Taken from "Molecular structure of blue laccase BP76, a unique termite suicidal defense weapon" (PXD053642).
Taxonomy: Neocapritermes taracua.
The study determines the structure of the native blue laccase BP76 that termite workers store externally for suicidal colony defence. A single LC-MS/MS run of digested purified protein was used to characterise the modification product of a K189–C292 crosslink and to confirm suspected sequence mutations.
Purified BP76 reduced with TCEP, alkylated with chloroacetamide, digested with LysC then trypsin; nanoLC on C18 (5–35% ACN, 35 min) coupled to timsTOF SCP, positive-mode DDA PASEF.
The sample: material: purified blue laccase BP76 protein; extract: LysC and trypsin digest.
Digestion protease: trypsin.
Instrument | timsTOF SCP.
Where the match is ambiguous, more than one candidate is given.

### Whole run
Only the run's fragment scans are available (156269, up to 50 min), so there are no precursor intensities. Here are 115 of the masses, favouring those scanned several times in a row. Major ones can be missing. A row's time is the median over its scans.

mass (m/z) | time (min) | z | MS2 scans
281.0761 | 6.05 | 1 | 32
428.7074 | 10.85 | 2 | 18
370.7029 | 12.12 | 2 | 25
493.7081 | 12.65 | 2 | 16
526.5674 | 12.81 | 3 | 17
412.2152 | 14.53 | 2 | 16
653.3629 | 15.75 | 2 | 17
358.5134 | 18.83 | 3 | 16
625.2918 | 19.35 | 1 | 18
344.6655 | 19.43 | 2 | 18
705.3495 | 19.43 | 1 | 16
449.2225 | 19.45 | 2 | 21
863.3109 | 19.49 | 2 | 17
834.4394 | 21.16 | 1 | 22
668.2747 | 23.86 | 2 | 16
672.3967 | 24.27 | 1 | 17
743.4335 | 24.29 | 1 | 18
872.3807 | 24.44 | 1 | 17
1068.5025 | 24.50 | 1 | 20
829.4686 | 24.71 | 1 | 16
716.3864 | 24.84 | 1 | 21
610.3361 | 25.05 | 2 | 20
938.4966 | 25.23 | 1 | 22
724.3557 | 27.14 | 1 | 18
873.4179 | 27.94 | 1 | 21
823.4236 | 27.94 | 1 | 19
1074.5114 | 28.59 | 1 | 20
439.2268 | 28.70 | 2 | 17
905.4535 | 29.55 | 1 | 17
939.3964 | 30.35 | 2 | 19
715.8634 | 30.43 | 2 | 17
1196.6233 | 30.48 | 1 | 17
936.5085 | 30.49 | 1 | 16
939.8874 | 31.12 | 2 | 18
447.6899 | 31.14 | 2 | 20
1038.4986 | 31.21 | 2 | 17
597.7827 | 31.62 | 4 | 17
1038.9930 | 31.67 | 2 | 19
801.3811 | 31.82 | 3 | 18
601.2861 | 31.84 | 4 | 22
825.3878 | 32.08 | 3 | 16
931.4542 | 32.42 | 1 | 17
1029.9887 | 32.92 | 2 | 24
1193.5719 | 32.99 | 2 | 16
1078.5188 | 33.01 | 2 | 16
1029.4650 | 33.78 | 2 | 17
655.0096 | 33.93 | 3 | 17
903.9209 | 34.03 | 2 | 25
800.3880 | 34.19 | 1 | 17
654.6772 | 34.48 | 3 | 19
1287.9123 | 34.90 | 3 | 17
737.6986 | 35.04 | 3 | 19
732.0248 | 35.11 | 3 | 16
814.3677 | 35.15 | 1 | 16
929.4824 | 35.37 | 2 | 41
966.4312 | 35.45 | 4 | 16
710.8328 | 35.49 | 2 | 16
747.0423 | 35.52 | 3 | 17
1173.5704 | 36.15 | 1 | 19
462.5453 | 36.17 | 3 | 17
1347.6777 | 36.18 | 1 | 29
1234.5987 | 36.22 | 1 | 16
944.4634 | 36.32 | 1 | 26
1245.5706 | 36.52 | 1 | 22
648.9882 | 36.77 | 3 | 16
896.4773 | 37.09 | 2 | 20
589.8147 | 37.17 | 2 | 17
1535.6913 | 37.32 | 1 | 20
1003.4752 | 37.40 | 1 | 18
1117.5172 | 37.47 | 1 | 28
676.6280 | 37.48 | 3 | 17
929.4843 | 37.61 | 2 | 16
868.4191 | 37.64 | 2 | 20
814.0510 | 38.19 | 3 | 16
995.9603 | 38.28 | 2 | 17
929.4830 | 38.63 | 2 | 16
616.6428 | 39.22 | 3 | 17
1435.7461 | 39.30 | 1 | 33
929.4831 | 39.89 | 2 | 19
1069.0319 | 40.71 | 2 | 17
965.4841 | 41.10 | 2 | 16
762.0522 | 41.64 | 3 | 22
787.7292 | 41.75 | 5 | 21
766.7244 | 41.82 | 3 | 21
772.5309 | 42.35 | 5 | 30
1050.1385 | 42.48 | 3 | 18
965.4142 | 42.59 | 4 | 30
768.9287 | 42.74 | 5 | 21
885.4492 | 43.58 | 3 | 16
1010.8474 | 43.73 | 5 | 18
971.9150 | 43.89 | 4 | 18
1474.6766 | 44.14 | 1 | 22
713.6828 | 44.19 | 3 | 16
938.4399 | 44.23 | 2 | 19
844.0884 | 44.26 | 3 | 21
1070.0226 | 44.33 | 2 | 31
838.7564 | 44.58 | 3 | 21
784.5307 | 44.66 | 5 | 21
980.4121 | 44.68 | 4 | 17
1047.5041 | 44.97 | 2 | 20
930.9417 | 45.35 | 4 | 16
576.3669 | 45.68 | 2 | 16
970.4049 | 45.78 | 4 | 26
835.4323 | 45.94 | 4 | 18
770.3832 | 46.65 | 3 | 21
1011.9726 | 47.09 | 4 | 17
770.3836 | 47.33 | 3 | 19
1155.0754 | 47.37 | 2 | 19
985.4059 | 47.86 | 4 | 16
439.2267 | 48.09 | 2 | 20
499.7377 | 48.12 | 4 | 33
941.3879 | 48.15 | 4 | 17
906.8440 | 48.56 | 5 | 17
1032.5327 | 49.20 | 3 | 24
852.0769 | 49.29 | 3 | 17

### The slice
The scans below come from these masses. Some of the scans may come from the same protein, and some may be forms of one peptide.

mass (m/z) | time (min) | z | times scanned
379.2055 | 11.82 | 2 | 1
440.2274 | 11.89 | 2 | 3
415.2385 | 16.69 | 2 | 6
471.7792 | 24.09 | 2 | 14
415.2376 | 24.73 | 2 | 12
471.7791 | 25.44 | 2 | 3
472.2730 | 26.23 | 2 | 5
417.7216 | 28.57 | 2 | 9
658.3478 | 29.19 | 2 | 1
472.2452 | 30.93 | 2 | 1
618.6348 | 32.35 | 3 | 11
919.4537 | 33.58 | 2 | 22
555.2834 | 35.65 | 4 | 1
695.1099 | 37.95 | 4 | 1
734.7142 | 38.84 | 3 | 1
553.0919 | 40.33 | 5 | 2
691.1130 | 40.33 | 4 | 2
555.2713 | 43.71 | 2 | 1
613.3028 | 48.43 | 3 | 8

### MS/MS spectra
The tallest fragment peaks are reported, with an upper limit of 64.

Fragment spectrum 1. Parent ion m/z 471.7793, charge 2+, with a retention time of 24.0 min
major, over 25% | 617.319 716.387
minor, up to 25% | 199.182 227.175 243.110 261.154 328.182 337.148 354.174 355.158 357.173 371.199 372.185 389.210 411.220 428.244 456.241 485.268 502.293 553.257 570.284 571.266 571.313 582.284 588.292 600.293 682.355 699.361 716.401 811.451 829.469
Assignments: 261.154 is y(2), 389.210 is y(3), 502.293 is y(4), 617.319 is y(5), 716.387 is y(6), 829.469 is y(7), 227.175 is b(2), 371.199 is y(3)-18, 372.185 is y(3)-17, 485.268 is y(4)-17, 600.293 is y(5)-17, 699.361 is y(6)-17, 328.182 is internal IVD, 357.173 is internal DLQ, 456.241 is internal VDLQ
Candidates:
#1 IIVDLQNK	very high, 99%

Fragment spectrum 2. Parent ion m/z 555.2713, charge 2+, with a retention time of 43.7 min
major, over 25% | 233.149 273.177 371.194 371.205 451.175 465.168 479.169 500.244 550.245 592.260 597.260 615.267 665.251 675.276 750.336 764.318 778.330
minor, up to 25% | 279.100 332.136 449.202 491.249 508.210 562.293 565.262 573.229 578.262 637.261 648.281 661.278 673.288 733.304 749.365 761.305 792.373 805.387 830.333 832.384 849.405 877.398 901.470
Assignments: 233.149 is y(2), 371.205 is b(3), 500.244 is b(4), 615.267 is b(5), 778.330 is b(6), 877.398 is b(7), 792.373 is y(7)-18, 597.260 is b(5)-18, 750.336 is a(6), 849.405 is a(7), 479.169 is internal AEDY
Candidates:
#1 WIAEDYVTL	very high, 98%

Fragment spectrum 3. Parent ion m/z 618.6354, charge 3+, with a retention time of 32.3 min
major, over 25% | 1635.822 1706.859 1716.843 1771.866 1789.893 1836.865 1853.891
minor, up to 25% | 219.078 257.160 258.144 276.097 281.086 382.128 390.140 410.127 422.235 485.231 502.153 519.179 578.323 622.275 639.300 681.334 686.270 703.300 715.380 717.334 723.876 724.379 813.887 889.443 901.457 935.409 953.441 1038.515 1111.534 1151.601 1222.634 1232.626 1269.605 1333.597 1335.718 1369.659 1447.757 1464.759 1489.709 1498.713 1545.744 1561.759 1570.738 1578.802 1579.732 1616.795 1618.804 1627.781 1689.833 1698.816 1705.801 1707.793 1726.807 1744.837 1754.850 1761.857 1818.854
Assignments: 422.235 is y(3), 578.323 is y(5), 715.380 is y(6), 901.457 is y(7), 1038.515 is y(8), 1151.601 is y(9), 1222.634 is y(10), 1335.718 is y(11), 1464.759 is y(12), 1578.802 is y(13), 1635.822 is y(14), 1706.859 is y(15), 219.078 is b(2), 276.097 is b(3), 390.140 is b(4), 519.179 is b(5), 703.300 is b(7), 953.441 is b(9), 1333.597 is b(12), 1579.732 is b(14), 1707.793 is b(15), 257.160 is y(2)-18, 258.144 is y(2)-17, 723.876 is y(12)-18^2+, 1618.804 is y(14)-17, 1689.833 is y(15)-17, 502.153 is b(5)-17, 639.300 is b(7)-64, 686.270 is b(7)-17, 889.443 is b(9)-64, 1269.605 is b(12)-64, 1853.891 is precursor, 724.379 is y(12)-18^2+ iso1
Candidates:
#1 M[+15.9949]AGNELAIHWHGVFQK	very high, 99%

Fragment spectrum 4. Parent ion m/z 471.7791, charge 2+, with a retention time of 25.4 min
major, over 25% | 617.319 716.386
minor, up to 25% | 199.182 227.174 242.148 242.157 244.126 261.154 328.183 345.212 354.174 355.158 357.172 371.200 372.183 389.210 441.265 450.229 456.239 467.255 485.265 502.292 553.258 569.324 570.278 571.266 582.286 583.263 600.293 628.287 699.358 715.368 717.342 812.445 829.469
Same precursor as scan 1. Recurring here: that scan's b(2), y(2), y(3), y(4), y(5), y(6) and y(7).
Assignments: 261.154 is y(2), 389.210 is y(3), 502.292 is y(4), 617.319 is y(5), 716.386 is y(6), 829.469 is y(7), 227.174 is b(2), 441.265 is b(4), 244.126 is y(2)-17, 371.200 is y(3)-18, 372.183 is y(3)-17, 485.265 is y(4)-17, 600.293 is y(5)-17, 699.358 is y(6)-17, 812.445 is y(7)-17, 242.148 is internal LQ, 328.183 is internal IVD, 357.172 is internal DLQ, 456.239 is internal VDLQ
Candidates:
#1 IIVDLQNK	very high, 99%

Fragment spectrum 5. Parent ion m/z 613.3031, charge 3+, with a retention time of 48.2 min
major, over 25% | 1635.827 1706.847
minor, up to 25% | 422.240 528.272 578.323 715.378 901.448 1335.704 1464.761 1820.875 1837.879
Against scan 3, the neutral mass is about 16.00 Da lighter. Shared peaks include that scan's y(3), y(5), y(6), y(7), y(11), y(12), y(14) and y(15).
Assignments: 422.240 is y(3), 578.323 is y(5), 715.378 is y(6), 901.448 is y(7), 1335.704 is y(11), 1464.761 is y(12), 1635.827 is y(14), 1706.847 is y(15)
Candidates:
#1 MAGNELAIHWHGVFQK	high, 90%

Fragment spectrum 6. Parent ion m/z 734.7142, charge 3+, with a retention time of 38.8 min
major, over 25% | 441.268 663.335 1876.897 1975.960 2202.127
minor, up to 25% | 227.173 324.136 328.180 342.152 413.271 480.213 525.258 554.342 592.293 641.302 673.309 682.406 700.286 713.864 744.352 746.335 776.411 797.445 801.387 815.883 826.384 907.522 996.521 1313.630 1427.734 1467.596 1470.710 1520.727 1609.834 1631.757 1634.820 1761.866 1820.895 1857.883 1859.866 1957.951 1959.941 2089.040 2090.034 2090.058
Compared with scan 1, the neutral mass is about 1259.58 Da heavier. Shared peaks include that scan's b(2). Shifted by that mass: that scan's y(2) to 1520.727 (y(13) here), y(4) to 1761.866 (y(15) here), y(5) to 1876.897 (y(16) here), y(6) to 1975.960 (y(17) here), y(7) to 2089.040 (y(18) here).
Assignments: 342.152 is y(2), 592.293 is y(4), 663.335 is y(5), 776.411 is y(6), 1520.727 is y(13), 1761.866 is y(15), 1876.897 is y(16), 1975.960 is y(17), 2089.040 is y(18), 227.173 is b(2), 441.268 is b(4), 682.406 is b(6), 713.864 is b(13)^2+, 1631.757 is y(14)-17, 815.883 is y(14)-18^2+, 1859.866 is y(16)-17, 1957.951 is y(17)-18, 907.522 is b(8)-17, 413.271 is a(4), 2202.127 is precursor, 2090.058 is y(18) iso1
Candidates:
#1 IIVDLQNKMAGNELAIHWH	very high, 99%

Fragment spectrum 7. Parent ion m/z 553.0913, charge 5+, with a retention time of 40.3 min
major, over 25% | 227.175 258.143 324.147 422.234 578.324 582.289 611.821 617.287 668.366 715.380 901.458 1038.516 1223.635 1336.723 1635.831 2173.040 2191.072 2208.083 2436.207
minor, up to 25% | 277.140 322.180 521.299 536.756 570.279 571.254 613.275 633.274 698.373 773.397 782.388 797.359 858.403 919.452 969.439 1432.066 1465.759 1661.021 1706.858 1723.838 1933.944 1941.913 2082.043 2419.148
Compared with scan 6, this peptide measures about 559.30 Da heavier. Shared peaks include that scan's b(2). Moved by the same mass: scan 6's y(2) to 901.458 (y(7) here), y(16) to 2436.207 (y(21) here).
Assignments: 422.234 is y(3), 521.299 is y(4), 578.324 is y(5), 715.380 is y(6), 901.458 is y(7), 1038.516 is y(8), 611.821 is y(10)^2+, 668.366 is y(11)^2+, 1635.831 is y(14), 1706.858 is y(15), 919.452 is y(16)^2+, 2208.083 is y(19), 2436.207 is y(21), 227.175 is b(2), 258.143 is y(2)-17, 2191.072 is y(19)-17, 2419.148 is y(21)-17
Candidates:
#1 IIVDLQNKMAGNELAIHWHGVFQK	very high, 99%

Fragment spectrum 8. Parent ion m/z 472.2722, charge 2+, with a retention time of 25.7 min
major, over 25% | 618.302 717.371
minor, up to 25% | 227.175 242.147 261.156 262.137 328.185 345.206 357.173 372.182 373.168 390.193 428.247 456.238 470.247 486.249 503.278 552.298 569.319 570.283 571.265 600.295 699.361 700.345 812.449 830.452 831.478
Against scan 1, the neutral mass is about 0.99 Da heavier. Shared peaks include scan 1's b(2). Moved by the same mass: scan 1's y(2) to 262.137, y(3) to 390.193, y(4) to 503.278, y(5) to 618.302, y(6) to 717.371.
Assignments: 262.137 is y(2), 390.193 is y(3), 503.278 is y(4), 618.302 is y(5), 717.371 is y(6), 830.452 is y(7), 227.175 is b(2), 372.182 is y(3)-18, 373.168 is y(3)-17, 486.249 is y(4)-17, 600.295 is y(5)-18, 699.361 is y(6)-18, 700.345 is y(6)-17, 812.449 is y(7)-18, 242.147 is internal LQ, 328.185 is internal IVD, 357.173 is internal DLQ, 456.238 is internal VDLQ
Candidates:
#1 IIVDLQN[+0.9840]K	high, 85%
#2 IIVDLQ[+0.9840]NK	very low, 15%

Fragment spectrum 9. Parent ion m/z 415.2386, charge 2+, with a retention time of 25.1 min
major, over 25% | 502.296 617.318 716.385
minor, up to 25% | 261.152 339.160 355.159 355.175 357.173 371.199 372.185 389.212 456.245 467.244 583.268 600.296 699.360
Against scan 4, the neutral mass is about 113.08 Da lighter. The peaks in common include scan 4's y(2), y(3), y(4), y(5) and y(6).
Assignments: 261.152 is y(2), 389.212 is y(3), 502.296 is y(4), 617.318 is y(5), 716.385 is y(6), 371.199 is y(3)-18, 372.185 is y(3)-17, 600.296 is y(5)-17, 699.360 is y(6)-17, 357.173 is internal DLQ
Candidates:
#1 IVDLQNK	very high, 99%

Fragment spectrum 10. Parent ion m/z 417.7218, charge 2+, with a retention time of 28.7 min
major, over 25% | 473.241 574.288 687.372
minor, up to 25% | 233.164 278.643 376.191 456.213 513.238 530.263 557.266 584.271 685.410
Assignments: 376.191 is y(3), 473.241 is y(4), 574.288 is y(5), 687.372 is y(6), 456.213 is y(4)-17, 557.266 is y(5)-17, 278.643 is y(5)-18^2+, 233.164 is a(2)
Candidates:
#1 FLTPSNR	very high, 99%

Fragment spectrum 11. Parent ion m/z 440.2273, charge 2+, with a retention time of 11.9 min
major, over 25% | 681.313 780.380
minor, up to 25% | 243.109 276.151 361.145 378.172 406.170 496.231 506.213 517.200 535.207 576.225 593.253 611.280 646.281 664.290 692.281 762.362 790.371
Assignments: 276.151 is y(2), 496.231 is y(4), 681.313 is y(6), 780.380 is y(7), 593.253 is y(5)-17, 664.290 is y(6)-17, 243.109 is internal ANG, 406.170 is internal ANGY
Candidates:
#1 VVANGYEK	very high, 98%

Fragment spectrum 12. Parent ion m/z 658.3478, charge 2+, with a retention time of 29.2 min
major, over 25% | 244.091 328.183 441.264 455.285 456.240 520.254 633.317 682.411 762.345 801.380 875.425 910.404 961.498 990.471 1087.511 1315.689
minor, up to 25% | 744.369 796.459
Relative to scan 1, the neutral mass is about 373.14 Da heavier. Shifted by that mass: that scan's y(3) to 762.345 (y(7) here), y(4) to 875.425 (y(8) here), y(5) to 990.471 (y(9) here).
Assignments: 520.254 is y(5), 762.345 is y(7), 875.425 is y(8), 990.471 is y(9), 441.264 is b(4), 682.411 is b(6), 796.459 is b(7), 244.091 is y(3)-17, 328.183 is internal IVD
Candidates:
#1 IIVDLQNKMAGN	high, 85%

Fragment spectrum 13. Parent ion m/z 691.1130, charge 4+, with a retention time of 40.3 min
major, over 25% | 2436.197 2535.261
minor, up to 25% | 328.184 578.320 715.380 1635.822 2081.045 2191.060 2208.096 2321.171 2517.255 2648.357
The same neutral mass as scan 7, at another charge and at about the same time. Recurring here: scan 7's y(5), y(6), y(14), y(19) and y(21).
Assignments: 578.320 is y(5), 715.380 is y(6), 1635.822 is y(14), 2208.096 is y(19), 2321.171 is y(20), 2436.197 is y(21), 2535.261 is y(22), 2648.357 is y(23), 2191.060 is y(19)-17, 2517.255 is y(22)-18, 328.184 is internal IVD
Candidates:
#1 IIVDLQNKMAGNELAIHWHGVFQK	high, 90%

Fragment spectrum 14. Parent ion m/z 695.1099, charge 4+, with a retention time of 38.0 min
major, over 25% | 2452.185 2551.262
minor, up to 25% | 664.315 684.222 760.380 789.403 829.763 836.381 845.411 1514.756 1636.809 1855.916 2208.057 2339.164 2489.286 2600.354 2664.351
Against scan 13, this peptide measures about 15.99 Da heavier. Moved by the same mass: scan 13's y(21) to 2452.185, y(22) to 2551.262, y(23) to 2664.351.
Assignments: 2452.185 is y(21), 2551.262 is y(22), 2664.351 is y(23), 2339.164 is b(21)-17
Candidates:
#1 IIVDLQNKM[+15.9949]AGNELAIHWHGVFQK	low, 55%

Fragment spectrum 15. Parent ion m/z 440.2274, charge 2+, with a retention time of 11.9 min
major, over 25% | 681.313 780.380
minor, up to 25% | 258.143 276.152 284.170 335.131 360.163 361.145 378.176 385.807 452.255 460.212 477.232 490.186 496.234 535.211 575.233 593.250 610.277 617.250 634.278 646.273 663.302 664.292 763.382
Same precursor as scan 11 and at about the same time. Shared peaks include scan 11's y(2), y(4), y(6) and y(7).
Assignments: 276.152 is y(2), 496.234 is y(4), 610.277 is y(5), 681.313 is y(6), 780.380 is y(7), 258.143 is y(2)-18, 593.250 is y(5)-17, 663.302 is y(6)-18, 664.292 is y(6)-17, 335.131 is internal NGY
Candidates:
#1 VVANGYEK	very high, 99%

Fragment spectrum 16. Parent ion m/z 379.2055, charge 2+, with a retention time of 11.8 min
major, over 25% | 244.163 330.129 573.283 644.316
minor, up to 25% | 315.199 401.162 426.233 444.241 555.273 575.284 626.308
Assignments: 244.163 is y(2), 315.199 is y(3), 444.241 is y(4), 573.283 is y(5), 644.316 is y(6), 426.233 is y(4)-18, 555.273 is y(5)-18, 626.308 is y(6)-18, 330.129 is internal AEE, 401.162 is internal AEEA
Candidates:
#1 IAEEAPK	very high, 99%

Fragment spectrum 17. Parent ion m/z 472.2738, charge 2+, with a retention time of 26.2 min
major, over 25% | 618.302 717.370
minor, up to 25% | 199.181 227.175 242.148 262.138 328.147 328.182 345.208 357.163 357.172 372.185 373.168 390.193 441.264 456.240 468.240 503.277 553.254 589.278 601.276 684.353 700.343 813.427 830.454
The same precursor as scan 8. The peaks in common include scan 8's b(2), y(2), y(3), y(4), y(5), y(6) and y(7).
Assignments: 262.138 is y(2), 390.193 is y(3), 503.277 is y(4), 618.302 is y(5), 717.370 is y(6), 830.454 is y(7), 227.175 is b(2), 441.264 is b(4), 372.185 is y(3)-18, 373.168 is y(3)-17, 601.276 is y(5)-17, 700.343 is y(6)-17, 813.427 is y(7)-17, 199.181 is a(2), 242.148 is internal LQ, 328.182 is internal IVD, 357.172 is internal DLQ, 456.240 is internal VDLQ
Candidates:
#1 IIVDLQN[+0.9840]K	high, 95%

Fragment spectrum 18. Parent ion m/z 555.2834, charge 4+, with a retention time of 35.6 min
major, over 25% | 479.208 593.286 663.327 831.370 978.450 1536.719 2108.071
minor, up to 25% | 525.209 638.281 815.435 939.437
Assignments: no ion series assigned
Candidates: unassigned

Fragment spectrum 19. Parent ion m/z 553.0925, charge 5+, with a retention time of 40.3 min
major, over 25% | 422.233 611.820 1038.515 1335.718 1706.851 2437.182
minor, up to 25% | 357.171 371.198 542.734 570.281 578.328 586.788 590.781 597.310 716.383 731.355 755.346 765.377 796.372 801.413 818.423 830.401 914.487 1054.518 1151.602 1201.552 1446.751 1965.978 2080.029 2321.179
The same precursor as scan 7 and at about the same time. The peaks in common include that scan's y(3), y(5), y(8), y(10)^2+ and y(15).
Assignments: 422.233 is y(3), 578.328 is y(5), 1038.515 is y(8), 1151.602 is y(9), 611.820 is y(10)^2+, 1335.718 is y(11), 818.423 is y(14)^2+, 1706.851 is y(15), 1965.978 is y(17), 2080.029 is y(18), 2321.179 is y(20), 1446.751 is y(12)-18, 357.171 is internal DLQ, 371.198 is internal QNK
Candidates:
#1 IIVDLQNKMAGNELAIHWHGVFQK	high, 90%

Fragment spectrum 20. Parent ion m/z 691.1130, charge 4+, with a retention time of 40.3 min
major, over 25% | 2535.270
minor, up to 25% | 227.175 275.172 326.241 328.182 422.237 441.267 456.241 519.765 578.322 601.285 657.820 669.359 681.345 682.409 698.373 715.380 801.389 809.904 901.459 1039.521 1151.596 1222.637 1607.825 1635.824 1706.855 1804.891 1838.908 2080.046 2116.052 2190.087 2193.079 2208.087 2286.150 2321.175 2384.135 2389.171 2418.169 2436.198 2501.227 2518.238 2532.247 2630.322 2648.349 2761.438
The same precursor as scan 13 and at about the same time. The peaks in common include that scan's y(5), y(6), y(14), y(19), y(20), y(21), y(22) and y(23).
Assignments: 275.172 is y(2), 422.237 is y(3), 578.322 is y(5), 715.380 is y(6), 901.459 is y(7), 519.765 is y(8)^2+, 1151.596 is y(9), 1222.637 is y(10), 1635.824 is y(14), 1706.855 is y(15), 2080.046 is y(18), 2208.087 is y(19), 2321.175 is y(20), 2436.198 is y(21), 2535.270 is y(22), 2648.349 is y(23), 227.175 is b(2), 326.241 is b(3), 441.267 is b(4), 682.409 is b(6), 809.904 is y(14)-17^2+, 2190.087 is y(19)-18, 2418.169 is y(21)-18, 2518.238 is y(22)-17, 2630.322 is y(23)-18, 2761.438 is precursor, 328.182 is internal IVD, 456.241 is internal VDLQ
Candidates:
#1 IIVDLQNKMAGNELAIHWHGVFQK	very high, 99%

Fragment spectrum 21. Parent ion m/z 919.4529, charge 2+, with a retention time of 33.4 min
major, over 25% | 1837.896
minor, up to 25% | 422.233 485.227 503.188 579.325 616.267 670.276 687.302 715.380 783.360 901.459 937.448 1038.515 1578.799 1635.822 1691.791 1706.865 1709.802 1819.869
Same neutral mass as scan 5, at another charge, but 15 min earlier. Recurring here: that scan's y(3), y(6), y(7), y(14) and y(15).
Assignments: 422.233 is y(3), 715.380 is y(6), 901.459 is y(7), 1038.515 is y(8), 1578.799 is y(13), 1635.822 is y(14), 1706.865 is y(15), 503.188 is b(5), 616.267 is b(6), 687.302 is b(7), 937.448 is b(9), 1691.791 is b(15), 670.276 is b(7)-17, 783.360 is b(8)-17, 1837.896 is precursor
Candidates:
#1 MAGNELAIHWHGVFQK	very high, 99%

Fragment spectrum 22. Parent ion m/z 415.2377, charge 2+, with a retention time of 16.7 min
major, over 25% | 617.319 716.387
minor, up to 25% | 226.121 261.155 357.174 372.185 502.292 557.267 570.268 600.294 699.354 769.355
Same precursor as scan 9, but 8 min earlier. The peaks in common include scan 9's y(2), y(4), y(5) and y(6).
Assignments: 261.155 is y(2), 502.292 is y(4), 617.319 is y(5), 716.387 is y(6), 372.185 is y(3)-17, 600.294 is y(5)-17, 699.354 is y(6)-17
Candidates:
#1 IVDLQNK	very high, 99%

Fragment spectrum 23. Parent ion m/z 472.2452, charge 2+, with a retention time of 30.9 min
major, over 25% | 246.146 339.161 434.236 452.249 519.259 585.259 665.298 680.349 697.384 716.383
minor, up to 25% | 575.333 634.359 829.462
Assignments: 246.146 is y(2), 697.384 is y(7), 585.259 is b(6), 434.236 is b(5)-64, 634.359 is b(7)-64, 680.349 is b(7)-18, 452.249 is internal PGPSI
Candidates:
#1 M[+15.9949]VPGPSIQV	low, 60%

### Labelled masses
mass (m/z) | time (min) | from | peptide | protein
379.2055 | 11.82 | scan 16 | IAEEAPK | Laccase BP76 (A0A0S3AND7)
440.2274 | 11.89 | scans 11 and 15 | VVANGYEK | Laccase BP76 (A0A0S3AND7)
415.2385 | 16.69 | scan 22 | IVDLQNK | Laccase BP76 (A0A0S3AND7)
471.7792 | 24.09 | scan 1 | IIVDLQNK | Laccase BP76 (A0A0S3AND7)
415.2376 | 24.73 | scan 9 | IVDLQNK | Laccase BP76 (A0A0S3AND7)
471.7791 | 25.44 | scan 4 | IIVDLQNK | Laccase BP76 (A0A0S3AND7)
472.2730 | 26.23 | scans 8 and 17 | IIVDLQN[+0.9840]K | Laccase BP76 (A0A0S3AND7)
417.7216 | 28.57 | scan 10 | FLTPSNR | Laccase BP76 (A0A0S3AND7)
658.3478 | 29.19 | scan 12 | IIVDLQNKMAGN | Laccase BP76 (A0A0S3AND7)
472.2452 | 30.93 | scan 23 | M[+15.9949]VPGPSIQV (uncertain) | Laccase BP76 (A0A0S3AND7), if the peptide is right
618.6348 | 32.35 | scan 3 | M[+15.9949]AGNELAIHWHGVFQK | Laccase BP76 (A0A0S3AND7)
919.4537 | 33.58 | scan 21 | MAGNELAIHWHGVFQK | Laccase BP76 (A0A0S3AND7)
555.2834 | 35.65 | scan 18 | unknown | -
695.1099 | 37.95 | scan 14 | IIVDLQNKM[+15.9949]AGNELAIHWHGVFQK (uncertain) | Laccase BP76 (A0A0S3AND7), if the peptide is right
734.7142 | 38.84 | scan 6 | IIVDLQNKMAGNELAIHWH | Laccase BP76 (A0A0S3AND7)
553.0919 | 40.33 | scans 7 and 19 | IIVDLQNKMAGNELAIHWHGVFQK | Laccase BP76 (A0A0S3AND7)
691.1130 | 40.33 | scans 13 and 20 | IIVDLQNKMAGNELAIHWHGVFQK | Laccase BP76 (A0A0S3AND7)
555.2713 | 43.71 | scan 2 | WIAEDYVTL | Laccase BP76 (A0A0S3AND7)
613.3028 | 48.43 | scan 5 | MAGNELAIHWHGVFQK | Laccase BP76 (A0A0S3AND7)

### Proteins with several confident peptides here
- Scans 1, 2, 3, 4, 5, 6, 7, 8, 9, 10, 11, 12, 13, 15, 16, 17, 19, 20, 21 and 22: 10 peptides of Laccase BP76 (A0A0S3AND7, Neocapritermes taracua). These scans cover residues 39-45, 53-59, 65-73, 93-100 and 122-145 of its 657 residues. Scans 14 and 23 may belong here too.